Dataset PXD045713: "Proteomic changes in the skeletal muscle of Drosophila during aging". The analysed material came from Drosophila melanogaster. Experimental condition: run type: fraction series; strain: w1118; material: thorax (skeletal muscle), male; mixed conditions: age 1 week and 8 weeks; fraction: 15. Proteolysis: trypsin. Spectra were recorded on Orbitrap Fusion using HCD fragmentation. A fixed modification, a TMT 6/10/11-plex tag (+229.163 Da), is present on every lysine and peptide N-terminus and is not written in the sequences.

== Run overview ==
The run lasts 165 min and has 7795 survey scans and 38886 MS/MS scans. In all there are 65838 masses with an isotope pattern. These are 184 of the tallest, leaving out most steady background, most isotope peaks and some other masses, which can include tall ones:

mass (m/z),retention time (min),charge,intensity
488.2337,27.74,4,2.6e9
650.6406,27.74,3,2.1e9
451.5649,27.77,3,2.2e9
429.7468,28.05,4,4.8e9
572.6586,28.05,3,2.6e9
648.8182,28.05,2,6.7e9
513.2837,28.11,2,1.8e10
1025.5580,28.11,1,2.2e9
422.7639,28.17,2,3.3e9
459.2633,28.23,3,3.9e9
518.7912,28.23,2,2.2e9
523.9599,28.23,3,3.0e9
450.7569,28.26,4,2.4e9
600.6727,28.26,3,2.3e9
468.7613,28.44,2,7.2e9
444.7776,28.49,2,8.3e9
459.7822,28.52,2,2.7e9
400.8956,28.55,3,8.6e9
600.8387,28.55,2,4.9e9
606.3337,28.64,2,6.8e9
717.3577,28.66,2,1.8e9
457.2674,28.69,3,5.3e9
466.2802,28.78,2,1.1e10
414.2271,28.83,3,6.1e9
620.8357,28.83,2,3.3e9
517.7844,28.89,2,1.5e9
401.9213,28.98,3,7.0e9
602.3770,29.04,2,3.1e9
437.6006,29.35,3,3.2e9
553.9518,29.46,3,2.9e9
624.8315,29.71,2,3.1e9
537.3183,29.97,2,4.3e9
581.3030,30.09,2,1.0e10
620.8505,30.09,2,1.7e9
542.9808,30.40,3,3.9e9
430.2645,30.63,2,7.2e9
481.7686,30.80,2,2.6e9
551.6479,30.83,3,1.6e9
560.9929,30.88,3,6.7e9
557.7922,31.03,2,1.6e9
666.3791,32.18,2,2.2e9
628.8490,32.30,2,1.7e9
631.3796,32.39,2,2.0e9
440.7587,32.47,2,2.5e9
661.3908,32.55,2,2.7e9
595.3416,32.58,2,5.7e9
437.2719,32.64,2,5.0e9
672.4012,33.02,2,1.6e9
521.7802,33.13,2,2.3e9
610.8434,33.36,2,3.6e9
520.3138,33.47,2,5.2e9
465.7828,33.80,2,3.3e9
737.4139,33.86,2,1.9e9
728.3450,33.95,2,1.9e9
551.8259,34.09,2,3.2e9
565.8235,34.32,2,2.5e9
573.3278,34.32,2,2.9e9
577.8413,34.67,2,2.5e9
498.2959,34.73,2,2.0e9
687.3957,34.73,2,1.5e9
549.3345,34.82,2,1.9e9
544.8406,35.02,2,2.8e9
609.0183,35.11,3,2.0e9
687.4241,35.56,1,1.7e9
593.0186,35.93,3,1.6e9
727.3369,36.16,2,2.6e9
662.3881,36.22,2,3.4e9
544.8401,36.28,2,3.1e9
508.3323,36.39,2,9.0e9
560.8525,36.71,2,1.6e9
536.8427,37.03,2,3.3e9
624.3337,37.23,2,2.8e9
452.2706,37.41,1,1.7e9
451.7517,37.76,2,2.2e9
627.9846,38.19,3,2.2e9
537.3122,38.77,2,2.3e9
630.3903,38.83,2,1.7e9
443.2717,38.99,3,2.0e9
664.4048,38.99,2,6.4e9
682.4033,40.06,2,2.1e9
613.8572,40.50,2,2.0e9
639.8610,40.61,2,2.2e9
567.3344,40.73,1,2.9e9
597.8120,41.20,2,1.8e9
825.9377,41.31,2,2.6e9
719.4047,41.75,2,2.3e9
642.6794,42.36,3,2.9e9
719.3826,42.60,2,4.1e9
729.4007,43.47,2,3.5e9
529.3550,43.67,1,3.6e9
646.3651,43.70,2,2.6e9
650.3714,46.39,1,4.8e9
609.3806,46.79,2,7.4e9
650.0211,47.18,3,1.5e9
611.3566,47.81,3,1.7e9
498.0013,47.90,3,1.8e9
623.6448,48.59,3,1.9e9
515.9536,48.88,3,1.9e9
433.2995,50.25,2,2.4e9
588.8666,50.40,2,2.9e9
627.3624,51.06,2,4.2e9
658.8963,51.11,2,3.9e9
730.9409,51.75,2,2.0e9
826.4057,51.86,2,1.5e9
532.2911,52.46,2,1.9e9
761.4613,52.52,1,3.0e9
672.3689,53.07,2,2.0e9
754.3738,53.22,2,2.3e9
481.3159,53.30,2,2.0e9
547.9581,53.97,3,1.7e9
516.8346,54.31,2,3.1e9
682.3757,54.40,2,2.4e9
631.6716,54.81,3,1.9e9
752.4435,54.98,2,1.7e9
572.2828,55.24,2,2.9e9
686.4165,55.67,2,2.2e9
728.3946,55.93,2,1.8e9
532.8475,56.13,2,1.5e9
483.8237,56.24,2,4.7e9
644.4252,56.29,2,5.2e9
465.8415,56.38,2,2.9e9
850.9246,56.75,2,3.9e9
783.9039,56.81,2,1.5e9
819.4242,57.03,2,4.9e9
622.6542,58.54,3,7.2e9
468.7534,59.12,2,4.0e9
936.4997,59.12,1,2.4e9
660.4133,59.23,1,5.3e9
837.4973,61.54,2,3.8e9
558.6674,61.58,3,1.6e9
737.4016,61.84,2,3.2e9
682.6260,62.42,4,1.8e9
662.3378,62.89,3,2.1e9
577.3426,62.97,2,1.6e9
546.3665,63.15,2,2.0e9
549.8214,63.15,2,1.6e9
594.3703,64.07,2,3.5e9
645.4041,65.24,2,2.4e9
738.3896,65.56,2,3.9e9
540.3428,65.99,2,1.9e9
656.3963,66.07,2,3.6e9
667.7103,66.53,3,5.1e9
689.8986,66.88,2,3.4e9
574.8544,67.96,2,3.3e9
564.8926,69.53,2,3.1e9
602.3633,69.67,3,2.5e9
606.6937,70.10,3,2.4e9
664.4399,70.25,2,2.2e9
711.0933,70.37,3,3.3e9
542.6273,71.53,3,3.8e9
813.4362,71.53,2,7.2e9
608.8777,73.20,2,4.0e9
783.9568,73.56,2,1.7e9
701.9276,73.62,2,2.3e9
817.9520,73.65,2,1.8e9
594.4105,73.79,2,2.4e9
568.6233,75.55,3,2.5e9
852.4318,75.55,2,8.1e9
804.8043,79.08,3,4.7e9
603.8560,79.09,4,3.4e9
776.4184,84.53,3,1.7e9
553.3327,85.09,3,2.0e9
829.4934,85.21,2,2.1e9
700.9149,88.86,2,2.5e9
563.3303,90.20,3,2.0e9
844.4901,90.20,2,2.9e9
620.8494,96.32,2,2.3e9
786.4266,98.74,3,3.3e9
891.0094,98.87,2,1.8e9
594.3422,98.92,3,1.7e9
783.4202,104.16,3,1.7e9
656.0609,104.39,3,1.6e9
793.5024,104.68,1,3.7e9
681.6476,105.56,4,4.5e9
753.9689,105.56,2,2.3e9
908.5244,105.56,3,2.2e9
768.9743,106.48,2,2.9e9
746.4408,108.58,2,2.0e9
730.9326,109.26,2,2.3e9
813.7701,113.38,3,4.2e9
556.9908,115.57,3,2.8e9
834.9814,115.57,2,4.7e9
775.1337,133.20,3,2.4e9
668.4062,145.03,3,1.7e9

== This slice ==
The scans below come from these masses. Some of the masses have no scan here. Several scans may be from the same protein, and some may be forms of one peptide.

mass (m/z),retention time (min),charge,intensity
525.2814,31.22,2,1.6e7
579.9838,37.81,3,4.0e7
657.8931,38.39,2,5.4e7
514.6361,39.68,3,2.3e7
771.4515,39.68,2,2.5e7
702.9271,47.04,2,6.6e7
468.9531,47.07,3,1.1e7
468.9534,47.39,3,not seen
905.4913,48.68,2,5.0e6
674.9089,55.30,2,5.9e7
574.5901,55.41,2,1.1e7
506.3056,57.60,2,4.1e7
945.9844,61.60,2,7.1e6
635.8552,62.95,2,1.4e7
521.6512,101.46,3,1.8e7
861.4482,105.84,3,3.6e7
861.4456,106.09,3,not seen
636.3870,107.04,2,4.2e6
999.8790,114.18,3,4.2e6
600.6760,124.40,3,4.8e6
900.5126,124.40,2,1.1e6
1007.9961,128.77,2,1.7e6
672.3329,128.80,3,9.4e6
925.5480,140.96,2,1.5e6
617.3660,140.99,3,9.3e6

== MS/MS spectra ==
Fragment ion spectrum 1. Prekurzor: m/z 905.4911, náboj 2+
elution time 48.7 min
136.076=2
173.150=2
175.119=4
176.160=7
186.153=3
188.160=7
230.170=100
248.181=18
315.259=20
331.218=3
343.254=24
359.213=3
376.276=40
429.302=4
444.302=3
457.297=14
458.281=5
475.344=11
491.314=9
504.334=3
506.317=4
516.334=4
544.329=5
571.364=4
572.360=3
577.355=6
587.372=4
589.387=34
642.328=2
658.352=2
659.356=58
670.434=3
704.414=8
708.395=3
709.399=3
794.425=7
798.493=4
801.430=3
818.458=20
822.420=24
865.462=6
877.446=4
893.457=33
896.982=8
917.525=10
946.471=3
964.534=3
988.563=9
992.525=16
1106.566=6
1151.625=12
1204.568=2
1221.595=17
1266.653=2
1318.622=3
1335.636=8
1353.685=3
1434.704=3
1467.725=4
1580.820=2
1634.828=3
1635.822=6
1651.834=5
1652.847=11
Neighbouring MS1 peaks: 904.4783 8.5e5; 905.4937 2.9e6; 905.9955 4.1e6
Fragment ions: no assignments
Possible identities: no confident match

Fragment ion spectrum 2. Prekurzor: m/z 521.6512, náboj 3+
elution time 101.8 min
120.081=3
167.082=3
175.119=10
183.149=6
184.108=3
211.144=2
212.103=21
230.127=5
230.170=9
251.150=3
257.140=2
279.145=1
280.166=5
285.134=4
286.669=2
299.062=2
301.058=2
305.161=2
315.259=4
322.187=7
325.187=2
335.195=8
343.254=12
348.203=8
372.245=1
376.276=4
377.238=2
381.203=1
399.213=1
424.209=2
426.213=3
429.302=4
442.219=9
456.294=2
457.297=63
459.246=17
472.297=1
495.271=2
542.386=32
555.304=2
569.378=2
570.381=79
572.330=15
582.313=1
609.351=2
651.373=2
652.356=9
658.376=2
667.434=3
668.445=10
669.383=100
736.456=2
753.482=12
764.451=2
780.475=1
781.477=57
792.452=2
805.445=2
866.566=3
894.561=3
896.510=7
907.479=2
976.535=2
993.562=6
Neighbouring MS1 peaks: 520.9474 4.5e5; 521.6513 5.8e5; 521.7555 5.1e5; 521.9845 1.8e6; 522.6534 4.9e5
Fragment ions: 175.119 is y1 +R | 322.187 is y2 +F | 459.246 is y3 +H | 230.127 is y3²⁺ | 572.330 is y4 +L | 286.669 is y4²⁺ | 669.383 is y5 +P | 335.195 is y5²⁺ | 896.510 is y7 +NI | 993.562 is y8 +P | 343.254 is b1 +L | 457.297 is b2 +N | 570.381 is b3 +I | 667.434 is b4 +P | 781.477 is b5 +N | 894.561 is b6 +I | 305.161 is y2-NH3 | 442.219 is y3-NH3 | 555.304 is y4-NH3 | 652.356 is y5-NH3 | 976.535 is y8-NH3 | 764.451 is b5-NH3 | 315.259 is a1 | 429.302 is a2 | 542.386 is a3 | 753.482 is a5 | 866.566 is a6 | 183.149 is int IP-CO | 184.108 is int PN-CO | 211.144 is int IP | 212.103 is int PN | 251.150 is int LH | 257.140 is int HF-CO | 285.134 is int HF | 325.187 is int NIP | 348.203 is int PLH | 495.271 is int PLHF | 120.081 is F immonium | 230.170 is whole tag
Possible identities:
#1 LNIPNIPLHFR | near certain, 99%
Protein: PAT complex subunit CCDC47 (CG17593, Q8SZL8)

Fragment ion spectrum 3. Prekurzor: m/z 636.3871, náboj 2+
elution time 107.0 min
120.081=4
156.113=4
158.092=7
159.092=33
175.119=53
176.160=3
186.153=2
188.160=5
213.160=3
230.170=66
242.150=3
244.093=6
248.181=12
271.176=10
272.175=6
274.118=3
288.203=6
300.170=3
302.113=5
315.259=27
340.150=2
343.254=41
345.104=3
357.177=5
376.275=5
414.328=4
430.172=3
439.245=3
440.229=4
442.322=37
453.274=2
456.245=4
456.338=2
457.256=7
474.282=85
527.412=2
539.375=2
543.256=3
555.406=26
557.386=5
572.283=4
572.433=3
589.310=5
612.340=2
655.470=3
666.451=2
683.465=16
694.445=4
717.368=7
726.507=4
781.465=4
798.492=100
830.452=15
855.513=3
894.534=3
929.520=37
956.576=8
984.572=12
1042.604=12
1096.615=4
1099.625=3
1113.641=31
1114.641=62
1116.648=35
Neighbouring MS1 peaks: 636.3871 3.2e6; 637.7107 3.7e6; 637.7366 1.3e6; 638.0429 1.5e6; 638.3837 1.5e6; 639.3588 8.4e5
Fragment ions: 175.119 is y1 +R | 288.203 is y2 +L | 474.282 is y3 +W | 589.310 is y4 +D | 717.368 is y5 +Q | 830.452 is y6 +L | 929.520 is y7 +V | 343.254 is b1 +I | 442.322 is b2 +V | 555.406 is b3 +L | 683.465 is b4 +Q | 798.492 is b5 +D | 984.572 is b6 +W | 158.092 is y1-NH3 | 271.176 is y2-NH3 | 457.256 is y3-NH3 | 572.283 is y4-NH3 | 781.465 is b5-NH3 | 315.259 is a1 | 414.328 is a2 | 527.412 is a3 | 655.470 is a4 | 956.576 is a6 | 213.160 is int VL | 242.150 is int LQ | 244.093 is int QD | 272.175 is int WL-CO | 274.118 is int DW-CO | 300.170 is int WL | 302.113 is int DW | 357.177 is int LQD | 430.172 is int QDW | 456.245 is int VLQD | 543.256 is int LQDW | 159.092 is W immonium | 230.170 is whole tag
Possible identities:
#1 IVLQDWLR | near certain, 99%
Protein: Cyclic GMP-AMP synthase-like protein (CG7194, Q9VSH0)

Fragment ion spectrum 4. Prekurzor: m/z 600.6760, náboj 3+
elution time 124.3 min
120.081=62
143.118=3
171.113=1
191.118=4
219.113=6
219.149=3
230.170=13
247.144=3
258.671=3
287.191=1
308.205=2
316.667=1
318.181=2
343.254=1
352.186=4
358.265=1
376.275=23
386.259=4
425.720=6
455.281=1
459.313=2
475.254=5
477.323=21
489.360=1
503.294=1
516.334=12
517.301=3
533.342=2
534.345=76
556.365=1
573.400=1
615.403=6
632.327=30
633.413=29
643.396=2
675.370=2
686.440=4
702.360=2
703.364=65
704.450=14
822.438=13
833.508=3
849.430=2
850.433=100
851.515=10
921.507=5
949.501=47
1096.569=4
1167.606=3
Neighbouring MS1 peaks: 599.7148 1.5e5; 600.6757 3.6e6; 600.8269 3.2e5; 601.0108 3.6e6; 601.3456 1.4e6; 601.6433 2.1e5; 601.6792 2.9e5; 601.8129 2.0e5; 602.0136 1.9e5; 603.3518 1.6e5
Fragment ions: 376.275 is y1 +K | 477.323 is y2 +T | 534.345 is y3 +G | 633.413 is y4 +V | 704.450 is y5 +A | 851.515 is y6 +F | 287.191 is b1 +G | 386.259 is b2 +V | 517.301 is b3 +M | 632.327 is b4 +D | 703.364 is b5 +A | 850.433 is b6 +F | 949.501 is b7 +V | 1096.569 is b8 +F | 1167.606 is b9 +A | 459.313 is y2-H2O | 516.334 is y3-H2O | 258.671 is y3-H2O²⁺ | 615.403 is y4-H2O | 308.205 is y4-H2O²⁺ | 686.440 is y5-H2O | 833.508 is y6-H2O | 358.265 is a2 | 675.370 is a5 | 822.438 is a6 | 921.507 is a7 | 143.118 is int AV-CO | 171.113 is int AV | 191.118 is int AF-CO | 219.113 is int AF | 219.149 is int FV-CO | 247.144 is int FV | 318.181 is int AFV | 120.081 is F immonium | 230.170 is whole tag
Possible identities:
#1 GVMDAFVFAVGTK | near certain, 99%
Protein: PAT complex subunit CCDC47 (CG17593, Q8SZL8)

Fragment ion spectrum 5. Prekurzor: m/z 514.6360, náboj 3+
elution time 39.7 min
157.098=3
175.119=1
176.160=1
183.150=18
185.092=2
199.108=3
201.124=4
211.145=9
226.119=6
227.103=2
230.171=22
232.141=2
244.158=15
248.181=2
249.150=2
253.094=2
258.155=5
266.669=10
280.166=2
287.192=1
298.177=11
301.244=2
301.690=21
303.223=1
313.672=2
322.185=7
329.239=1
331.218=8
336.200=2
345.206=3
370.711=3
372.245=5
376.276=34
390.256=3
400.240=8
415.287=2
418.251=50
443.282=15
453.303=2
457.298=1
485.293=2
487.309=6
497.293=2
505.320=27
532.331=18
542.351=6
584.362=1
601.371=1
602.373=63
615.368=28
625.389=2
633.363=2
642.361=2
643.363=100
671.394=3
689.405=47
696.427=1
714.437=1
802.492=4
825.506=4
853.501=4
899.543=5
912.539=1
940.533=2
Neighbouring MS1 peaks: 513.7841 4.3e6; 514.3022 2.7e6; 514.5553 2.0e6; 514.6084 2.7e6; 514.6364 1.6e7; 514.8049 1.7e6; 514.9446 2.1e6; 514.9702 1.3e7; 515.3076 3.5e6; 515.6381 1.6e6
Fragment ions: 376.276 is y1 +K | 505.320 is y2 +E | 602.373 is y3 +P | 301.690 is y3²⁺ | 689.405 is y4 +S | 345.206 is y4²⁺ | 802.492 is y5 +L | 899.543 is y6 +P | 331.218 is b1 +T | 418.251 is b2 +S | 643.363 is b4 +PQ | 853.501 is b6 +PL | 940.533 is b7 +S | 244.158 is y2-H2O²⁺ | 584.362 is y3-H2O | 671.394 is y4-H2O | 336.200 is y4-H2O²⁺ | 400.240 is b2-H2O | 497.293 is b3-H2O | 303.223 is a1 | 390.256 is a2 | 487.309 is a3 | 615.368 is a4 | 825.506 is a6 | 912.539 is a7 | 157.098 is int SP-CO | 183.150 is int PL-CO | 185.092 is int SP | 199.108 is int PE-CO | 201.124 is int LS | 211.145 is int PL | 226.119 is int PQ | 227.103 is int PE | 280.166 is int PLS-H2O | 298.177 is int PLS | 230.171 is whole tag
Possible identities:
#1 TSPQPLSPEK | near certain, 99%
Protein: Drebrin-like protein (Abp1, Q9VU84)

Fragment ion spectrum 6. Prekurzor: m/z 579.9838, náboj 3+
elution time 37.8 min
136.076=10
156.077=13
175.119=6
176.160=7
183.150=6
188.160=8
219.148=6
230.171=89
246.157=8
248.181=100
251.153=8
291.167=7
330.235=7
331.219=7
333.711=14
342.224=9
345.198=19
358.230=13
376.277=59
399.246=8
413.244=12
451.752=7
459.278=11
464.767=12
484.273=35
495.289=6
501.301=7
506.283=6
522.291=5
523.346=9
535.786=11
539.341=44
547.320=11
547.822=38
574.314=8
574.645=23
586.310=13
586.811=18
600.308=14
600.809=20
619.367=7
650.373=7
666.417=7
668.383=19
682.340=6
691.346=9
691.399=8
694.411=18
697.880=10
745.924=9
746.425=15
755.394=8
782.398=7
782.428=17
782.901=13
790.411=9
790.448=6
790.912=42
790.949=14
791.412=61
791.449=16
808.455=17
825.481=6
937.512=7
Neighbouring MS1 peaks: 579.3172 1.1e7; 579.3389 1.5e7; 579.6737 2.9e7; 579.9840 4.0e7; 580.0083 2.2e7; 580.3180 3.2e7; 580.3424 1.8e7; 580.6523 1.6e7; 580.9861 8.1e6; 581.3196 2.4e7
Fragment ions: 376.277 is y1 +K | 539.341 is y2 +Y | 668.383 is y3 +E | 782.428 is y4 +N | 345.198 is b1 +D | 501.301 is b2 +R | 251.153 is b2²⁺ | 825.481 is b5 +PIN | 413.244 is b5²⁺ | 535.786 is b7²⁺ +MN | 600.308 is b8²⁺ +E | 650.373 is y3-H2O | 484.273 is b2-NH3 | 291.167 is b3-NH3²⁺ | 694.411 is b4-NH3 | 808.455 is b5-NH3 | 574.314 is parent-NH3³⁺ | 136.076 is Y immonium | 230.171 is whole tag | 600.809 is b8²⁺ iso1
Possible identities:
#1 DRPINMNEYK | near certain, 99%
Protein: IP11926p (Dmel\CG11893, Q9VBT2)

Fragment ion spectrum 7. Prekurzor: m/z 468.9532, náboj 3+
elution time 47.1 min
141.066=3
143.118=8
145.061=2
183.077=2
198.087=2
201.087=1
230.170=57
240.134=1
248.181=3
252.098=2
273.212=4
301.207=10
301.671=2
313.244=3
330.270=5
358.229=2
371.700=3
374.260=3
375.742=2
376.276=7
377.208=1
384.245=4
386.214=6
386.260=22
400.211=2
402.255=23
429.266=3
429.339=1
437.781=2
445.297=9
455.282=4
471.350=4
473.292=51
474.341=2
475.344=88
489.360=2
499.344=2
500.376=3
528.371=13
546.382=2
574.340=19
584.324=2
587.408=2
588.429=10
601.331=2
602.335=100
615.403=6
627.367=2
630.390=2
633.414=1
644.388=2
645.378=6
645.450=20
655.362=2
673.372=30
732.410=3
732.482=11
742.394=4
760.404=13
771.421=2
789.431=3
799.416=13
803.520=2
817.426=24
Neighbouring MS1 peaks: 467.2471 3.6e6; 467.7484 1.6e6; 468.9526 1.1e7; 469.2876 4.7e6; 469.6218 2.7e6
Fragment ions: 475.344 is y2 +KV | 588.429 is y3 +I | 645.450 is y4 +G | 732.482 is y5 +S | 803.520 is y6 +A | 301.207 is b1 +A | 402.255 is b2 +T | 473.292 is b3 +A | 602.335 is b4 +E | 673.372 is b5 +A | 760.404 is b6 +S | 817.426 is b7 +G | 644.388 is b9²⁺ +IK | 358.229 is y5-NH3²⁺ | 384.245 is b2-H2O | 455.282 is b3-H2O | 584.324 is b4-H2O | 655.362 is b5-H2O | 742.394 is b6-H2O | 799.416 is b7-H2O | 273.212 is a1 | 374.260 is a2 | 445.297 is a3 | 574.340 is a4 | 645.378 is a5 | 732.410 is a6 | 789.431 is a7 | 145.061 is int SG | 183.077 is int AE-H2O | 201.087 is int AE | 471.350 is int IK | 528.371 is int GIK | 615.403 is int SGIK | 230.170 is whole tag
Possible identities:
#1 ATAEASGIKV | near certain, 99%
Protein: Ejaculatory bulb-specific protein 3 (EbpIII, Q9W1C9)

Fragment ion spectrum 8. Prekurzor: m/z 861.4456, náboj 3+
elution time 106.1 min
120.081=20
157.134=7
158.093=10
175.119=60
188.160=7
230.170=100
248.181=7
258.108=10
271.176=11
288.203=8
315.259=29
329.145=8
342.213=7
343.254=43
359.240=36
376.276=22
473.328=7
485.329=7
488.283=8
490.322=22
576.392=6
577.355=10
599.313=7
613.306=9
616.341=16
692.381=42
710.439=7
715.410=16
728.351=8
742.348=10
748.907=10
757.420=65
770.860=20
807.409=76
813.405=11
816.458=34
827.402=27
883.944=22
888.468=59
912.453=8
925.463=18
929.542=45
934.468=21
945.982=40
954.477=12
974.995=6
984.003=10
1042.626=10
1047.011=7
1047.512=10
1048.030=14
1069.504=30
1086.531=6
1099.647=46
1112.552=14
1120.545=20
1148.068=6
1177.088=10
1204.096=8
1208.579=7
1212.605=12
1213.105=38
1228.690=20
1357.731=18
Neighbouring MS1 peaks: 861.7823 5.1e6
Fragment ions: 175.119 is y1 +R | 288.203 is y2 +I | 359.240 is y3 +A | 488.283 is y4 +E | 616.341 is y5 +Q | 715.410 is y6 +V | 816.458 is y7 +T | 929.542 is y8 +L | 1042.626 is y9 +I | 1099.647 is y10 +G | 1228.690 is y11 +E | 1357.731 is y12 +E | 757.420 is y13²⁺ +R | 888.468 is y15²⁺ +FD | 945.982 is y16²⁺ +D | 1047.011 is y18²⁺ +SD | 1120.545 is y19²⁺ +F | 343.254 is b1 +L | 490.322 is b2 +F | 577.355 is b3 +S | 692.381 is b4 +D | 807.409 is b5 +D | 954.477 is b6 +F | 1069.504 is b7 +D | 613.306 is b8²⁺ +R | 742.348 is b10²⁺ +EE | 770.860 is b11²⁺ +G | 827.402 is b12²⁺ +I | 883.944 is b13²⁺ +L | 934.468 is b14²⁺ +T | 984.003 is b15²⁺ +V | 1048.030 is b16²⁺ +Q | 1112.552 is b17²⁺ +E | 1148.068 is b18²⁺ +A | 158.093 is y1-NH3 | 271.176 is y2-NH3 | 342.213 is y3-NH3 | 599.313 is y5-NH3 | 748.907 is y13-NH3²⁺ | 1208.579 is b8-NH3 | 925.463 is b14-H2O²⁺ | 974.995 is b15-H2O²⁺ | 315.259 is a1 | 258.108 is int QE | 329.145 is int QEA | 120.081 is F immonium | 230.170 is whole tag | 1047.512 is y18²⁺ iso1
Possible identities:
#1 LFSDDFDREEGILTVQEAIR | near certain, 99%
Protein: GH17980p (Dmel\CG3397, Q9VGF1)

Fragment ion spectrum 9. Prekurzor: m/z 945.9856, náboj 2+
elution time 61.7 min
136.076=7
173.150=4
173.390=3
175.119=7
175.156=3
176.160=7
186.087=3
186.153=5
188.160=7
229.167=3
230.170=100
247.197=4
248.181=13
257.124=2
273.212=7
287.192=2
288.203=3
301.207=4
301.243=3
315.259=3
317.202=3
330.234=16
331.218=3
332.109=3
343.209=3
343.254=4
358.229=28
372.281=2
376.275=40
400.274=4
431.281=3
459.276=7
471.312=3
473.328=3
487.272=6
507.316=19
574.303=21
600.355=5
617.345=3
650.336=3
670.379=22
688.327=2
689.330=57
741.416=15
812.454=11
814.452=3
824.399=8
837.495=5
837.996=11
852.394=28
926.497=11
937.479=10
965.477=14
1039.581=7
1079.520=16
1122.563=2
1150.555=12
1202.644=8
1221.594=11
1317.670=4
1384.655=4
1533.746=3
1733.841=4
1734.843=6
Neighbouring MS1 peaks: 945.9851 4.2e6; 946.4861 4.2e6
Fragment ions: 376.275 is y1 +K | 507.316 is y2 +M | 670.379 is y3 +Y | 741.416 is y4 +A | 812.454 is y5 +A | 926.497 is y6 +N | 1039.581 is y7 +I | 1202.644 is y8 +Y | 1317.670 is y9 +D | 1533.746 is y11 +TD | 358.229 is b1 +Q | 459.276 is b2 +T | 574.303 is b3 +D | 689.330 is b4 +D | 852.394 is b5 +Y | 965.477 is b6 +I | 1079.520 is b7 +N | 1150.555 is b8 +A | 1221.594 is b9 +A | 1384.655 is b10 +Y | 650.336 is y9-H2O²⁺ | 330.234 is a1 | 431.281 is a2 | 824.399 is a5 | 1122.563 is a8 | 937.479 is parent-NH3²⁺ | 186.087 is int NA | 257.124 is int NAA | 332.109 is int TDD | 136.076 is Y immonium | 230.170 is whole tag
Possible identities:
#1 QTDDYINAAYMK | near certain, 99%
Protein: SD03094p (mop, Q960G3)

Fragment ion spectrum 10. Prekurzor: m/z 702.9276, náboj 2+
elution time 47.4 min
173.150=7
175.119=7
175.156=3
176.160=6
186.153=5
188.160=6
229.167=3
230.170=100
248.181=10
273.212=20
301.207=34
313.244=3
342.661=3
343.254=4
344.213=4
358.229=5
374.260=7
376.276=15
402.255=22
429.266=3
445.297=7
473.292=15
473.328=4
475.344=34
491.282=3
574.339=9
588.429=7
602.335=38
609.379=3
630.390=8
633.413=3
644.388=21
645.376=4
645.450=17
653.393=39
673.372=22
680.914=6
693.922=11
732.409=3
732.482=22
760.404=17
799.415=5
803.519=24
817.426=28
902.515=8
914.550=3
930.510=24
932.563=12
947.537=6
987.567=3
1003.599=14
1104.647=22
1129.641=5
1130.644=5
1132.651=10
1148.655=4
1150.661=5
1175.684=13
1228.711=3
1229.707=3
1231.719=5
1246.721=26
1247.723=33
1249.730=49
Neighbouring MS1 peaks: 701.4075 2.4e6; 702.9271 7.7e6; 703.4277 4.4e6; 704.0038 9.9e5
The same neutral mass as scan 7, at another charge and at about the same time. Recurring here: scan 7's b6, b7, b9²⁺, y2, y3, y4, y5 and y6.
Fragment ions: 475.344 is y2 +KV | 588.429 is y3 +I | 645.450 is y4 +G | 732.482 is y5 +S | 803.519 is y6 +A | 932.563 is y7 +E | 1003.599 is y8 +A | 1104.647 is y9 +T | 301.207 is b1 +A | 402.255 is b2 +T | 473.292 is b3 +A | 602.335 is b4 +E | 673.372 is b5 +A | 760.404 is b6 +S | 817.426 is b7 +G | 930.510 is b8 +I | 644.388 is b9²⁺ +K | 358.229 is y5-NH3²⁺ | 914.550 is y7-H2O | 799.415 is b7-H2O | 273.212 is a1 | 374.260 is a2 | 445.297 is a3 | 574.339 is a4 | 645.376 is a5 | 732.409 is a6 | 902.515 is a8 | 693.922 is parent-H2O²⁺ | 230.170 is whole tag
Possible identities:
#1 ATAEASGIKV | near certain, 99%
Protein: Ejaculatory bulb-specific protein 3 (EbpIII, Q9W1C9)

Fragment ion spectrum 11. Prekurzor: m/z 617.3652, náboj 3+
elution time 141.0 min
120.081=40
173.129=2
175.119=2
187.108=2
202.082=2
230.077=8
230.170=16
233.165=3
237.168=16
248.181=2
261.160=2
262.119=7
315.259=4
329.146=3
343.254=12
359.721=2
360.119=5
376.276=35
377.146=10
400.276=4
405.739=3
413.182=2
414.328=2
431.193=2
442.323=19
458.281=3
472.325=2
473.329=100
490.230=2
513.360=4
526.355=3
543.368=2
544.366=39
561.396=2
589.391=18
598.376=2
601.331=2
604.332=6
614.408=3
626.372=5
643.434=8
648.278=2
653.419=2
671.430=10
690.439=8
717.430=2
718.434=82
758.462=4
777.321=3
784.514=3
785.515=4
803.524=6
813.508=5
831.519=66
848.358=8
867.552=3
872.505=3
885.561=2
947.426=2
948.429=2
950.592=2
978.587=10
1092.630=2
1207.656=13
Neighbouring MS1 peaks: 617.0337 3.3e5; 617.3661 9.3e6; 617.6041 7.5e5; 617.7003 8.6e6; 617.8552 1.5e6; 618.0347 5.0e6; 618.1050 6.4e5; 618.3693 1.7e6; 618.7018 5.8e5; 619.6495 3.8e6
Fragment ions: 376.276 is y1 +K | 473.329 is y2 +P | 237.168 is y2²⁺ | 544.366 is y3 +A | 643.434 is y4 +V | 758.462 is y5 +D | 872.505 is y6 +N | 343.254 is b1 +I | 442.323 is b2 +V | 589.391 is b3 +F | 718.434 is b4 +E | 831.519 is b5 +L | 978.587 is b6 +F | 1092.630 is b7 +N | 1207.656 is b8 +D | 526.355 is y3-H2O | 813.508 is b5-H2O | 315.259 is a1 | 414.328 is a2 | 561.396 is a3 | 690.439 is a4 | 803.524 is a5 | 950.592 is a6 | 202.082 is int ND-CO | 230.077 is int ND | 233.165 is int LF-CO | 261.160 is int LF | 262.119 is int FN | 329.146 is int NDV | 377.146 is int FND | 490.230 is int LFND | 120.081 is F immonium | 230.170 is whole tag
Possible identities:
#1 IVFELFNDVAPK | near certain, 99%
Protein: peptidylprolyl isomerase (Moca-cyp, Q8IGV4)

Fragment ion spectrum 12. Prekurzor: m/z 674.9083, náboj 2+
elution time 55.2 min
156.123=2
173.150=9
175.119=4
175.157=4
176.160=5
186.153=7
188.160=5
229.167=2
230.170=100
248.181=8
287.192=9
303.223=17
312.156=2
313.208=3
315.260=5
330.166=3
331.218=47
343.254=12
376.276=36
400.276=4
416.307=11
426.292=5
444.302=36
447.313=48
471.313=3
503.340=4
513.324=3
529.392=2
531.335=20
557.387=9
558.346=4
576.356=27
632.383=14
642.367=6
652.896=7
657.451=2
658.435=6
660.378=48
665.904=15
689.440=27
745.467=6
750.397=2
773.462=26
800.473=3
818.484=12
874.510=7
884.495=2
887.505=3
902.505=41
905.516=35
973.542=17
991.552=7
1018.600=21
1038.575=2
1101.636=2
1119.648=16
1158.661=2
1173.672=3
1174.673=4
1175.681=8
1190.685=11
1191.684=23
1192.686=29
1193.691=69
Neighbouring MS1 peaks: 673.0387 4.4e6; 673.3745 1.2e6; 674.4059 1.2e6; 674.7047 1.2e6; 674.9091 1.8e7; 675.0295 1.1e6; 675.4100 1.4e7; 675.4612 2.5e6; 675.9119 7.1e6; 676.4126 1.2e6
Fragment ions: 376.276 is y1 +K | 447.313 is y2 +A | 576.356 is y3 +E | 689.440 is y4 +L | 818.484 is y5 +E | 905.516 is y6 +S | 1018.600 is y7 +L | 331.218 is b1 +T | 444.302 is b2 +L | 531.335 is b3 +S | 660.378 is b4 +E | 773.462 is b5 +L | 902.505 is b6 +E | 973.542 is b7 +A | 558.346 is y3-H2O | 800.473 is y5-H2O | 887.505 is y6-H2O | 426.292 is b2-H2O | 513.324 is b3-H2O | 642.367 is b4-H2O | 884.495 is b6-H2O | 303.223 is a1 | 416.307 is a2 | 503.340 is a3 | 632.383 is a4 | 745.467 is a5 | 874.510 is a6 | 665.904 is parent-H2O²⁺ | 312.156 is int LSE-H2O | 330.166 is int LSE | 230.170 is whole tag
Possible identities:
#1 TLSELEAK | near certain, 99%
Protein: LD24471p (LD24471, O77477)

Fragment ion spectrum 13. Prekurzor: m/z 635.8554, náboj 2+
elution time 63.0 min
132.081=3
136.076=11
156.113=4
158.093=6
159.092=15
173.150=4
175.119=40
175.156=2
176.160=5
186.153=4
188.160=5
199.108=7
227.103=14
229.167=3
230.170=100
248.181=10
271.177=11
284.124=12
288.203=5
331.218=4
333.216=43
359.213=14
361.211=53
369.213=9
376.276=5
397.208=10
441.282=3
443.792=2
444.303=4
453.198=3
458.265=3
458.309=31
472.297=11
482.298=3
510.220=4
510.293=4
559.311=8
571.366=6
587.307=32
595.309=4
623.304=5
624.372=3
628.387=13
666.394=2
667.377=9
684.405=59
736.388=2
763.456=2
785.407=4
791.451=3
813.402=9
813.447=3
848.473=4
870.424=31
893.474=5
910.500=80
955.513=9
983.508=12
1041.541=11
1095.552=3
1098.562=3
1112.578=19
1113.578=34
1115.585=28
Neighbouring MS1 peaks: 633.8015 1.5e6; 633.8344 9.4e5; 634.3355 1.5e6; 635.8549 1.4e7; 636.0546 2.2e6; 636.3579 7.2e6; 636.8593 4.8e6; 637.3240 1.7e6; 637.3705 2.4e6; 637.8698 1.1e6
Fragment ions: 175.119 is y1 +R | 288.203 is y2 +L | 458.309 is y4 +GI | 684.405 is y6 +PE | 813.447 is y7 +E | 910.500 is y8 +P | 361.211 is b1 +M | 458.265 is b2 +P | 587.307 is b3 +E | 813.402 is b5 +PE | 870.424 is b6 +G | 983.508 is b7 +I | 158.093 is y1-NH3 | 271.177 is y2-NH3 | 441.282 is y4-NH3 | 666.394 is y6-H2O | 667.377 is y6-NH3 | 893.474 is y8-NH3 | 333.216 is a1 | 559.311 is a3 | 785.407 is a5 | 955.513 is a7 | 199.108 is int PE-CO | 227.103 is int PE | 284.124 is int PEG | 397.208 is int PEGI | 453.198 is int PEPE | 510.220 is int PEPEG | 510.293 is int PEGIL | 623.304 is int PEPEGI | 230.170 is whole tag
Possible identities:
#1 MPEPEGILR | near certain, 99%
Protein: Extended synaptotagmin-like protein 2, isoform C (Esyt2, A0A0B4K6F9)

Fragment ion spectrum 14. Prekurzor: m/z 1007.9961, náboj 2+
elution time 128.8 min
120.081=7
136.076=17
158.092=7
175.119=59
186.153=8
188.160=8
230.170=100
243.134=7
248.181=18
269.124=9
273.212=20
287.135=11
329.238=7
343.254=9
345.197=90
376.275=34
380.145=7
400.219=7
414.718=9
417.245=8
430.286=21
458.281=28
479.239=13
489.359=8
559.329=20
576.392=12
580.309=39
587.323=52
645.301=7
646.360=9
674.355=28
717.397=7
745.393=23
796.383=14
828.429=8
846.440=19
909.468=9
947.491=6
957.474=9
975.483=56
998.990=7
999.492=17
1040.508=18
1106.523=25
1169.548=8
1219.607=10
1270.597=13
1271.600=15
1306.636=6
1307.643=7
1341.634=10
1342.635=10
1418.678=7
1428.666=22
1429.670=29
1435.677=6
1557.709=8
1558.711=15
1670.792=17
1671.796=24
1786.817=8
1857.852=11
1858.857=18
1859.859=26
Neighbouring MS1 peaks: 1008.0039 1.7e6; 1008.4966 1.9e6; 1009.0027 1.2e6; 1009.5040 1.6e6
Fragment ions: 175.119 is y1 +R | 417.245 is y3 +LE | 580.309 is y4 +Y | 796.383 is y6 +SE | 909.468 is y7 +L | 1040.508 is y8 +M | 1169.548 is y9 +E | 1270.597 is y10 +T | 1341.634 is y11 +A | 1428.666 is y12 +S | 1557.709 is y13 +E | 1670.792 is y14 +L | 345.197 is b1 +D | 458.281 is b2 +L | 587.323 is b3 +E | 674.355 is b4 +S | 745.393 is b5 +A | 846.440 is b6 +T | 975.483 is b7 +E | 1106.523 is b8 +M | 1219.607 is b9 +L | 1306.636 is b10 +S | 1435.677 is b11 +E | 158.092 is y1-NH3 | 287.135 is y2-NH3 | 400.219 is y3-NH3 | 828.429 is b6-H2O | 957.474 is b7-H2O | 430.286 is a2 | 559.329 is a3 | 646.360 is a4 | 717.397 is a5 | 947.491 is a7 | 998.990 is parent-H2O²⁺ | 243.134 is int LE | 380.145 is int SEY | 136.076 is Y immonium | 230.170 is whole tag | 1271.600 is y10 iso1 | 1307.643 is b10 iso1 | 1342.635 is y11 iso1 | 1429.670 is y12 iso1 | 1558.711 is y13 iso1 | 1671.796 is y14 iso1
Possible identities:
#1 DLESATEMLSEYLER | near certain, 99%
Protein: E3 ubiquitin-protein ligase ariadne-1 (ari-1, Q94981)

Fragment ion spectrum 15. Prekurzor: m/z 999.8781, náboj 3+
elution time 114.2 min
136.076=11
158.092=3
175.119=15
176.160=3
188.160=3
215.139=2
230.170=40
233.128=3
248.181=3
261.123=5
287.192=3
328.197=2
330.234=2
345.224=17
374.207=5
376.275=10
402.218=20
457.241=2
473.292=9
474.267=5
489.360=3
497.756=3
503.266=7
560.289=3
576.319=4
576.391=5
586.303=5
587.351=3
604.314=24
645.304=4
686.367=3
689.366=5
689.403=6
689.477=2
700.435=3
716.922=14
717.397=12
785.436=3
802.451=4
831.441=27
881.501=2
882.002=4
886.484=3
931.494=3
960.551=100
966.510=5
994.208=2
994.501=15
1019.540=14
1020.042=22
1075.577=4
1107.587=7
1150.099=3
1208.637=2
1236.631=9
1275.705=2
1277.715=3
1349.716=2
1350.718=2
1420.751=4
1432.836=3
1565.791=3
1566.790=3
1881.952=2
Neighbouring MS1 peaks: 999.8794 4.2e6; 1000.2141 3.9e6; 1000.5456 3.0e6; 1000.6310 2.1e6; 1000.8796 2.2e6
Fragment ions: 175.119 is y1 +R | 345.224 is y3 +GL | 474.267 is y4 +E | 587.351 is y5 +I | 700.435 is y6 +L | 960.551 is y8 +PY | 1075.577 is y9 +D | 1432.836 is y10 +K | 716.922 is y10²⁺ | 881.501 is y13²⁺ +ITD | 287.192 is b1 +G | 402.218 is b2 +D | 503.266 is b3 +T | 604.314 is b4 +T | 717.397 is b5 +I | 831.441 is b6 +N | 994.501 is b7 +Y | 1107.587 is b8 +L | 1236.631 is b9 +E | 1349.716 is b10 +I | 1565.791 is b12 +TD | 1019.540 is b14²⁺ +KD | 158.092 is y1-NH3 | 328.197 is y3-NH3 | 457.241 is y4-NH3 | 586.303 is b4-H2O | 576.319 is a4 | 689.403 is a5 | 966.510 is a7 | 1208.637 is a9 | 994.208 is parent-NH3³⁺ | 215.139 is int TI | 233.128 is int PY-CO | 261.123 is int PY | 374.207 is int PYL | 473.292 is int DK | 689.366 is int TDKD | 136.076 is Y immonium | 230.170 is whole tag | 882.002 is y13²⁺ iso1 | 1020.042 is b14²⁺ iso1 | 1350.718 is b10 iso1 | 1566.790 is b12 iso1
Possible identities:
#1 GDTTINYLEITDKDPYLIEGLR | near certain, 99%
Protein: Coronin (A2VEW7)

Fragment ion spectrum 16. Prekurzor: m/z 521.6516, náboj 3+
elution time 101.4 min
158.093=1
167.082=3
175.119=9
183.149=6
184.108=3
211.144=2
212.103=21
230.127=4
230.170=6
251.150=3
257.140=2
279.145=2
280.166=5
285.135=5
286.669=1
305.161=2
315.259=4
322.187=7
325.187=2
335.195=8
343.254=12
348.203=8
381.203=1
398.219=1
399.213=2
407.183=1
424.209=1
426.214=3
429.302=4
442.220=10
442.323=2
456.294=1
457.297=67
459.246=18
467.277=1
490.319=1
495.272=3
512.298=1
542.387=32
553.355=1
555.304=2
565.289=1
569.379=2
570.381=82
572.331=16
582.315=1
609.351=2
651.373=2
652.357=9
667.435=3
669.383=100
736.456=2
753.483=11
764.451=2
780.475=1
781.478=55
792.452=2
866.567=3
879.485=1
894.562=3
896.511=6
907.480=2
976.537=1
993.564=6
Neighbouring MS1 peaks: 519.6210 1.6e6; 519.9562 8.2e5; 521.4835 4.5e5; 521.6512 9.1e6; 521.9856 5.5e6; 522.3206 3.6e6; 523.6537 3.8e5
The same precursor as scan 2 and at about the same time. Shared peaks include scan 2's y3, y3²⁺, y4, y4²⁺, y5, y5²⁺, y7 and y8.
Fragment ions: 175.119 is y1 +R | 322.187 is y2 +F | 459.246 is y3 +H | 230.127 is y3²⁺ | 572.331 is y4 +L | 286.669 is y4²⁺ | 669.383 is y5 +P | 335.195 is y5²⁺ | 896.511 is y7 +NI | 993.564 is y8 +P | 343.254 is b1 +L | 457.297 is b2 +N | 570.381 is b3 +I | 667.435 is b4 +P | 781.478 is b5 +N | 894.562 is b6 +I | 158.093 is y1-NH3 | 305.161 is y2-NH3 | 442.220 is y3-NH3 | 555.304 is y4-NH3 | 652.357 is y5-NH3 | 879.485 is y7-NH3 | 976.537 is y8-NH3 | 553.355 is b3-NH3 | 764.451 is b5-NH3 | 315.259 is a1 | 429.302 is a2 | 542.387 is a3 | 753.483 is a5 | 866.567 is a6 | 183.149 is int IP-CO | 184.108 is int PN-CO | 211.144 is int IP | 212.103 is int PN | 251.150 is int LH | 257.140 is int HF-CO | 285.135 is int HF | 325.187 is int NIP | 348.203 is int PLH | 398.219 is int LHF | 495.272 is int PLHF | 230.170 is whole tag
Possible identities:
#1 LNIPNIPLHFR | near certain, 99%
Protein: PAT complex subunit CCDC47 (CG17593, Q8SZL8)

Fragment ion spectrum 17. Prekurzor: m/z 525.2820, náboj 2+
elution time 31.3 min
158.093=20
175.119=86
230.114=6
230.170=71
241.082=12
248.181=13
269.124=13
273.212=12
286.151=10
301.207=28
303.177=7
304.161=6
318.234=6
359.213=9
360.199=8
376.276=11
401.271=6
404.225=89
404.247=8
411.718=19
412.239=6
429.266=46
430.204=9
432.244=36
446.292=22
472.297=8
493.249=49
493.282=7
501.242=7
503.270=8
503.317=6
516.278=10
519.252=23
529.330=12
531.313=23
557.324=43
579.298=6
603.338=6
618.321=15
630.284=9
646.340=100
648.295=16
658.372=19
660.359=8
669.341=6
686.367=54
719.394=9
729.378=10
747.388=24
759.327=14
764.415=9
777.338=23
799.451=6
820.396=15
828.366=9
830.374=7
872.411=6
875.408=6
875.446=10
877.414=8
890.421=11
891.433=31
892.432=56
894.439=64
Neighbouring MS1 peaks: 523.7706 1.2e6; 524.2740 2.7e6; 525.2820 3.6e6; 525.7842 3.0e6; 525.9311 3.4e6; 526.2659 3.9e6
Fragment ions: 175.119 is y1 +R | 303.177 is y2 +Q | 359.213 is b1 +E | 472.297 is b2 +L | 603.338 is b3 +M | 660.359 is b4 +G | 747.388 is b5 +S | 875.446 is b6 +Q | 158.093 is y1-NH3 | 286.151 is y2-NH3 | 430.204 is y4-NH3 | 729.378 is b5-H2O | 719.394 is a5 | 516.278 is parent-H2O²⁺ | 230.170 is whole tag
Possible identities:
#1 ELMGSQR | very likely, 85%
#2 other | long shot, 15%
Protein: IP17243p (A1A6Y5)

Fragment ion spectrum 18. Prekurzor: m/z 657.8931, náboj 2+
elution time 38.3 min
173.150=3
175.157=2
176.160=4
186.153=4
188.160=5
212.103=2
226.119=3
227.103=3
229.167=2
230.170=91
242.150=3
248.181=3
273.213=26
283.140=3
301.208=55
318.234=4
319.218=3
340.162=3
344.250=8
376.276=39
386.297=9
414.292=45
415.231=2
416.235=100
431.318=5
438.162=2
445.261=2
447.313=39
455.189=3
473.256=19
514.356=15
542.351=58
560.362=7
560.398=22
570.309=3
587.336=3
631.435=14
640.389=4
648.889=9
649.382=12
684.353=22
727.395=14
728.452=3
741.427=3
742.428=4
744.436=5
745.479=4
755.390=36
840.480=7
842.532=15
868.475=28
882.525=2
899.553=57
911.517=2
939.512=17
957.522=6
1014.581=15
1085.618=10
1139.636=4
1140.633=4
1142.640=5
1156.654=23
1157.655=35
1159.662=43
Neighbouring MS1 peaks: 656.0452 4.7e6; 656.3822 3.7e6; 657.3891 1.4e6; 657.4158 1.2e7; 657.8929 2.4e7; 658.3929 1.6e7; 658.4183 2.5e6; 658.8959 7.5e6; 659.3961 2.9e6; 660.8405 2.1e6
Fragment ions: 376.276 is y1 +K | 447.313 is y2 +A | 560.398 is y3 +L | 631.435 is y4 +A | 745.479 is y5 +N | 842.532 is y6 +P | 899.553 is y7 +G | 1014.581 is y8 +D | 301.208 is b1 +A | 416.235 is b2 +D | 473.256 is b3 +G | 570.309 is b4 +P | 684.353 is b5 +N | 755.390 is b6 +A | 868.475 is b7 +L | 939.512 is b8 +A | 728.452 is y5-NH3 | 882.525 is y7-NH3 | 273.213 is a1 | 445.261 is a3 | 727.395 is a6 | 840.480 is a7 | 911.517 is a8 | 648.889 is parent-H2O²⁺ | 649.382 is parent-NH3²⁺ | 212.103 is int PN | 283.140 is int PNA | 340.162 is int GPNA | 230.170 is whole tag
Possible identities:
#1 ADGPNALAK | near certain, 99%
Protein: Protein no-on-transient A (nonA, Q04047)

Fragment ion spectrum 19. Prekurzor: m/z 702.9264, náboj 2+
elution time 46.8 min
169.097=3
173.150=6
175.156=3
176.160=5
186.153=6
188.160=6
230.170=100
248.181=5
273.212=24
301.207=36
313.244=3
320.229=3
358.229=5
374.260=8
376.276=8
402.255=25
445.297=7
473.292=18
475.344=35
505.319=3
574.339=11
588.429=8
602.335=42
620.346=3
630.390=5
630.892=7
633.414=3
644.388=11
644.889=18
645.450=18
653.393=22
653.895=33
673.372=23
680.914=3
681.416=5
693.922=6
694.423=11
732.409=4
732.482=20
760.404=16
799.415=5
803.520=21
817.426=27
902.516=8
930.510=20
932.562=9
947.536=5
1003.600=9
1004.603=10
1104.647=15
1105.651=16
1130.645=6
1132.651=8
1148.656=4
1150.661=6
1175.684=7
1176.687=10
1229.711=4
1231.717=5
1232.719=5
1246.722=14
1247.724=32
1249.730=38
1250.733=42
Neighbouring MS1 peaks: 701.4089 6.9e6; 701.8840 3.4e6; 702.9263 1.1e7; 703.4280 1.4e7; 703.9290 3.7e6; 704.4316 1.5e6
The same neutral mass as scan 7, in a different charge state and at about the same time. Recurring here: that scan's b6, b7, b9²⁺, y2, y3, y4, y5 and y6.
Fragment ions: 475.344 is y2 +KV | 588.429 is y3 +I | 645.450 is y4 +G | 732.482 is y5 +S | 803.520 is y6 +A | 932.562 is y7 +E | 1003.600 is y8 +A | 1104.647 is y9 +T | 301.207 is b1 +A | 402.255 is b2 +T | 473.292 is b3 +A | 602.335 is b4 +E | 673.372 is b5 +A | 760.404 is b6 +S | 817.426 is b7 +G | 930.510 is b8 +I | 644.388 is b9²⁺ +K | 358.229 is y5-NH3²⁺ | 799.415 is b7-H2O | 273.212 is a1 | 374.260 is a2 | 445.297 is a3 | 574.339 is a4 | 732.409 is a6 | 902.516 is a8 | 693.922 is parent-H2O²⁺ | 230.170 is whole tag | 1004.603 is y8 iso1 | 1105.651 is y9 iso1
Possible identities:
#1 ATAEASGIKV | near certain, 99%
Protein: Ejaculatory bulb-specific protein 3 (EbpIII, Q9W1C9)

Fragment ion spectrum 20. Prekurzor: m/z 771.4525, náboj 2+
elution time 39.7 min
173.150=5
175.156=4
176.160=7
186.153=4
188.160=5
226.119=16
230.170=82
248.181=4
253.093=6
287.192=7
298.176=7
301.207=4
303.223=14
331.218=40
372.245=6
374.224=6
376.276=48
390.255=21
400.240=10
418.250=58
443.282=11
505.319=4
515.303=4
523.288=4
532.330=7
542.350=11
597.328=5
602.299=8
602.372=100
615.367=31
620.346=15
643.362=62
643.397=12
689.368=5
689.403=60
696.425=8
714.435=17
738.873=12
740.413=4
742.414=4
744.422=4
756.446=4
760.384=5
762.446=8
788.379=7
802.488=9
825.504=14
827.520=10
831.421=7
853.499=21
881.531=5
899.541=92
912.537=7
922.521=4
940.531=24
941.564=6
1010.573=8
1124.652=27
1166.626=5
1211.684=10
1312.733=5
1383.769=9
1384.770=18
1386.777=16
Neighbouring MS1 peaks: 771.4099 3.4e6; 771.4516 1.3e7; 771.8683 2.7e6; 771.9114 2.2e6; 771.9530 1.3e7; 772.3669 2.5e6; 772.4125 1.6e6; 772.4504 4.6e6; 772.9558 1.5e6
Same neutral mass as scan 5, at another charge and at about the same time. Shared peaks include that scan's b6, b7, y1, y2, y3, y4, y5 and y6.
Fragment ions: 376.276 is y1 +K | 505.319 is y2 +E | 602.372 is y3 +P | 689.403 is y4 +S | 802.488 is y5 +L | 899.541 is y6 +P | 1124.652 is y8 +PQ | 1211.684 is y9 +S | 331.218 is b1 +T | 418.250 is b2 +S | 515.303 is b3 +P | 643.362 is b4 +Q | 740.413 is b5 +P | 853.499 is b6 +L | 940.531 is b7 +S | 1166.626 is b9 +PE | 881.531 is y6-H2O | 1010.573 is y7-NH3 | 400.240 is b2-H2O | 922.521 is b7-H2O | 303.223 is a1 | 390.255 is a2 | 615.367 is a4 | 825.504 is a6 | 912.537 is a7 | 762.446 is parent-H2O²⁺ | 226.119 is int PQ | 298.176 is int PLS | 523.288 is int PQPLS | 230.170 is whole tag
Possible identities:
#1 TSPQPLSPEK | near certain, 99%
Protein: Drebrin-like protein (Abp1, Q9VU84)

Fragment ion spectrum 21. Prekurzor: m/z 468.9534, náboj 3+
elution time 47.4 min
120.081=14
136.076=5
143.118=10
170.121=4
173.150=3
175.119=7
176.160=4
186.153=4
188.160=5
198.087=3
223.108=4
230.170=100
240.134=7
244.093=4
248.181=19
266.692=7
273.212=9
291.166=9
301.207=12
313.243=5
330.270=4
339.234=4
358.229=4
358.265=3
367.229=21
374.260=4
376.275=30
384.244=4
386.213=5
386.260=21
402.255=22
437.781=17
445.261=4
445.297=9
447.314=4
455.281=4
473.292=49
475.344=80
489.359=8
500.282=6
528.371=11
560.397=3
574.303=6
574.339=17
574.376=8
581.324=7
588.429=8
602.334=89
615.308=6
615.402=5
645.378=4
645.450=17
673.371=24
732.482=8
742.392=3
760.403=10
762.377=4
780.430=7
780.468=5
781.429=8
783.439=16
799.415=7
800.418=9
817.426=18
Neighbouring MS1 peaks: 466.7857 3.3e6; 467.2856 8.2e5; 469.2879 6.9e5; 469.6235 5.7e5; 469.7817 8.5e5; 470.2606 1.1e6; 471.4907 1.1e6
The same neutral mass as scan 19, at another charge. The peaks in common include scan 19's b4, b5, b6, b7, y2, y3, y4 and y5.
Fragment ions: 475.344 is y2 +KV | 588.429 is y3 +I | 645.450 is y4 +G | 732.482 is y5 +S | 301.207 is b1 +A | 402.255 is b2 +T | 473.292 is b3 +A | 602.334 is b4 +E | 673.371 is b5 +A | 760.403 is b6 +S | 817.426 is b7 +G | 358.229 is y5-NH3²⁺ | 384.244 is b2-H2O | 455.281 is b3-H2O | 742.392 is b6-H2O | 799.415 is b7-H2O | 273.212 is a1 | 374.260 is a2 | 445.297 is a3 | 574.339 is a4 | 645.378 is a5 | 528.371 is int GIK | 615.402 is int SGIK | 230.170 is whole tag
Possible identities:
#1 ATAEASGIKV | near certain, 99%
Protein: Ejaculatory bulb-specific protein 3 (EbpIII, Q9W1C9)

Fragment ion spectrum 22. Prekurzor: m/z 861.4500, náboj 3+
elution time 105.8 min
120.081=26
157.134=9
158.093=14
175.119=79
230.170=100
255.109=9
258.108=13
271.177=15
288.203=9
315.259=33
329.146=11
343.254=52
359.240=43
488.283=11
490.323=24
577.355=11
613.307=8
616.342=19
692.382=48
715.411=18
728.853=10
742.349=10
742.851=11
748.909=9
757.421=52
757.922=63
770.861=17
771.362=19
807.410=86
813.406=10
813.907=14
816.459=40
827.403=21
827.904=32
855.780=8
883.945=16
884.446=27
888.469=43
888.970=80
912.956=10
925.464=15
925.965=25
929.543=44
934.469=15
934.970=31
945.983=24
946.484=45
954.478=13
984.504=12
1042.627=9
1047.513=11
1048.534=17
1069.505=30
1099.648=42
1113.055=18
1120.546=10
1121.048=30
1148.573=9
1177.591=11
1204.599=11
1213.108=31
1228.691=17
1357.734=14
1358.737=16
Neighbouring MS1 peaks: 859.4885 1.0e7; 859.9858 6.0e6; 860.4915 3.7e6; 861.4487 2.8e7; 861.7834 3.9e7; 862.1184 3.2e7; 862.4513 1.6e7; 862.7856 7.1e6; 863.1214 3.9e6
Same precursor as scan 8 and at about the same time. The peaks in common include scan 8's y9, y10, y11, y12, y13²⁺, y15²⁺, y16²⁺ and y19²⁺.
Fragment ions: 175.119 is y1 +R | 288.203 is y2 +I | 359.240 is y3 +A | 488.283 is y4 +E | 616.342 is y5 +Q | 715.411 is y6 +V | 816.459 is y7 +T | 929.543 is y8 +L | 1042.627 is y9 +I | 1099.648 is y10 +G | 1228.691 is y11 +E | 1357.734 is y12 +E | 757.421 is y13²⁺ +R | 888.469 is y15²⁺ +FD | 945.983 is y16²⁺ +D | 1120.546 is y19²⁺ +FSD | 343.254 is b1 +L | 490.323 is b2 +F | 577.355 is b3 +S | 692.382 is b4 +D | 807.410 is b5 +D | 954.478 is b6 +F | 1069.505 is b7 +D | 613.307 is b8²⁺ +R | 742.349 is b10²⁺ +EE | 770.861 is b11²⁺ +G | 827.403 is b12²⁺ +I | 883.945 is b13²⁺ +L | 934.469 is b14²⁺ +T | 158.093 is y1-NH3 | 271.177 is y2-NH3 | 748.909 is y13-NH3²⁺ | 925.464 is b14-H2O²⁺ | 315.259 is a1 | 855.780 is parent-NH3³⁺ | 258.108 is int QE | 329.146 is int QEA | 120.081 is F immonium | 230.170 is whole tag | 742.851 is b10²⁺ iso1 | 757.922 is y13²⁺ iso1 | 771.362 is b11²⁺ iso1 | 827.904 is b12²⁺ iso1 | 884.446 is b13²⁺ iso1 | 888.970 is y15²⁺ iso1 | 925.965 is b14-H2O²⁺ iso1 | 934.970 is b14²⁺ iso1 | 946.484 is y16²⁺ iso1 | 1358.737 is y12 iso1
Possible identities:
#1 LFSDDFDREEGILTVQEAIR | near certain, 99%
Protein: GH17980p (Dmel\CG3397, Q9VGF1)

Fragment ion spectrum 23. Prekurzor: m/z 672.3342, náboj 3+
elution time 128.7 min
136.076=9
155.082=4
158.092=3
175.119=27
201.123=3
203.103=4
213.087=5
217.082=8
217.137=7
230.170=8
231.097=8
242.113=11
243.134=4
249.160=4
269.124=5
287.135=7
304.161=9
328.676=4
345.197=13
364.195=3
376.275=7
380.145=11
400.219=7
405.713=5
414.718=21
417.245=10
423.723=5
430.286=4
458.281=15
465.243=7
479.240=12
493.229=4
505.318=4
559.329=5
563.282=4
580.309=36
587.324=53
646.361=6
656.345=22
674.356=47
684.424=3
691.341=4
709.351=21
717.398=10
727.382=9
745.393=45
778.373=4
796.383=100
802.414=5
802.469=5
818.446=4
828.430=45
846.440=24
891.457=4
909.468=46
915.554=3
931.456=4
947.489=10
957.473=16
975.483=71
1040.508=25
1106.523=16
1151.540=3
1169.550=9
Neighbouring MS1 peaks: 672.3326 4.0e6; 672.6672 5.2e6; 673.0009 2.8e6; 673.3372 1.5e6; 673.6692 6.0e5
The same neutral mass as scan 14, in a different charge state and at about the same time. The peaks in common include scan 14's b8, y1, y3, y4, y6, y7, y8 and y9.
Fragment ions: 175.119 is y1 +R | 304.161 is y2 +E | 417.245 is y3 +L | 580.309 is y4 +Y | 709.351 is y5 +E | 796.383 is y6 +S | 909.468 is y7 +L | 1040.508 is y8 +M | 1169.550 is y9 +E | 345.197 is b1 +D | 458.281 is b2 +L | 587.324 is b3 +E | 674.356 is b4 +S | 745.393 is b5 +A | 846.440 is b6 +T | 975.483 is b7 +E | 1106.523 is b8 +M | 158.092 is y1-NH3 | 287.135 is y2-NH3 | 400.219 is y3-NH3 | 563.282 is y4-NH3 | 691.341 is y5-H2O | 778.373 is y6-H2O | 891.457 is y7-H2O | 1151.540 is y9-H2O | 656.345 is b4-H2O | 727.382 is b5-H2O | 828.430 is b6-H2O | 957.473 is b7-H2O | 430.286 is a2 | 559.329 is a3 | 646.361 is a4 | 717.398 is a5 | 818.446 is a6 | 947.489 is a7 | 201.123 is int LS | 203.103 is int TE-CO | 213.087 is int TE-H2O | 217.082 is int ES | 231.097 is int TE | 243.134 is int LE | 380.145 is int SEY | 493.229 is int LSEY | 136.076 is Y immonium | 230.170 is whole tag
Possible identities:
#1 DLESATEMLSEYLER | near certain, 99%
Protein: E3 ubiquitin-protein ligase ariadne-1 (ari-1, Q94981)

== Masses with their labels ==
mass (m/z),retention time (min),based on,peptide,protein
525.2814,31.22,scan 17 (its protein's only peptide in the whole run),ELMGSQR,IP17243p (A1A6Y5) (rests on one peptide)
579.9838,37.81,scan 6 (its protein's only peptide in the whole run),DRPINMNEYK,IP11926p (Q9VBT2) (rests on one peptide)
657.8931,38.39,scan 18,ADGPNALAK,nonA
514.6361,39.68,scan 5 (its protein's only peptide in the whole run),TSPQPLSPEK,Abp1 (rests on one peptide)
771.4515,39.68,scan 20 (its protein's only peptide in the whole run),TSPQPLSPEK,Abp1 (rests on one peptide)
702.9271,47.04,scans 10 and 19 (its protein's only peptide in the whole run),ATAEASGIKV,EbpIII (rests on one peptide)
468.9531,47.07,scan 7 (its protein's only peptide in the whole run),ATAEASGIKV,EbpIII (rests on one peptide)
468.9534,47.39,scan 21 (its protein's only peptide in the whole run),ATAEASGIKV,EbpIII (rests on one peptide)
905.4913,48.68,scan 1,no label,-
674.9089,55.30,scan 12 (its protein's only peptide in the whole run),TLSELEAK,LD24471p (O77477) (rests on one peptide)
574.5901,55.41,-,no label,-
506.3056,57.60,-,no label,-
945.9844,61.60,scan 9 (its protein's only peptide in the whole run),QTDDYINAAYMK,mop (rests on one peptide)
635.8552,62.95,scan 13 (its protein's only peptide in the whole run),MPEPEGILR,Esyt2 (rests on one peptide)
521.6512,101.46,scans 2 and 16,LNIPNIPLHFR,PAT complex subunit CCDC47 (Q8SZL8)
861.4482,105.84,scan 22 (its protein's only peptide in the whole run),LFSDDFDREEGILTVQEAIR,GH17980p (Q9VGF1) (rests on one peptide)
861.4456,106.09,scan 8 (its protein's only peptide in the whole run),LFSDDFDREEGILTVQEAIR,GH17980p (Q9VGF1) (rests on one peptide)
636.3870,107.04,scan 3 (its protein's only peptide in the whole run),IVLQDWLR,CG7194 (rests on one peptide)
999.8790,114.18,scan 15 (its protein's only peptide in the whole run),GDTTINYLEITDKDPYLIEGLR,Coronin (A2VEW7) (rests on one peptide)
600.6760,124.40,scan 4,GVMDAFVFAVGTK,PAT complex subunit CCDC47 (Q8SZL8)
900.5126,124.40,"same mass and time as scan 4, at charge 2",GVMDAFVFAVGTK,PAT complex subunit CCDC47 (Q8SZL8)
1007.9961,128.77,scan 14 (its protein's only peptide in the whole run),DLESATEMLSEYLER,ari-1 (rests on one peptide)
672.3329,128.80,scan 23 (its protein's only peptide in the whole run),DLESATEMLSEYLER,ari-1 (rests on one peptide)
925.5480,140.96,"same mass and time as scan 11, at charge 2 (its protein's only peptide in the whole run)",IVFELFNDVAPK,Moca-cyp (rests on one peptide)
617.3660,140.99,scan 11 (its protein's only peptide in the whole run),IVFELFNDVAPK,Moca-cyp (rests on one peptide)

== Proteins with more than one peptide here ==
- Scans 2, 4 and 16: 2 peptides of PAT complex subunit CCDC47 (CG17593, Q8SZL8). These scans cover residues 124-134 and 256-268 of its 476 residues.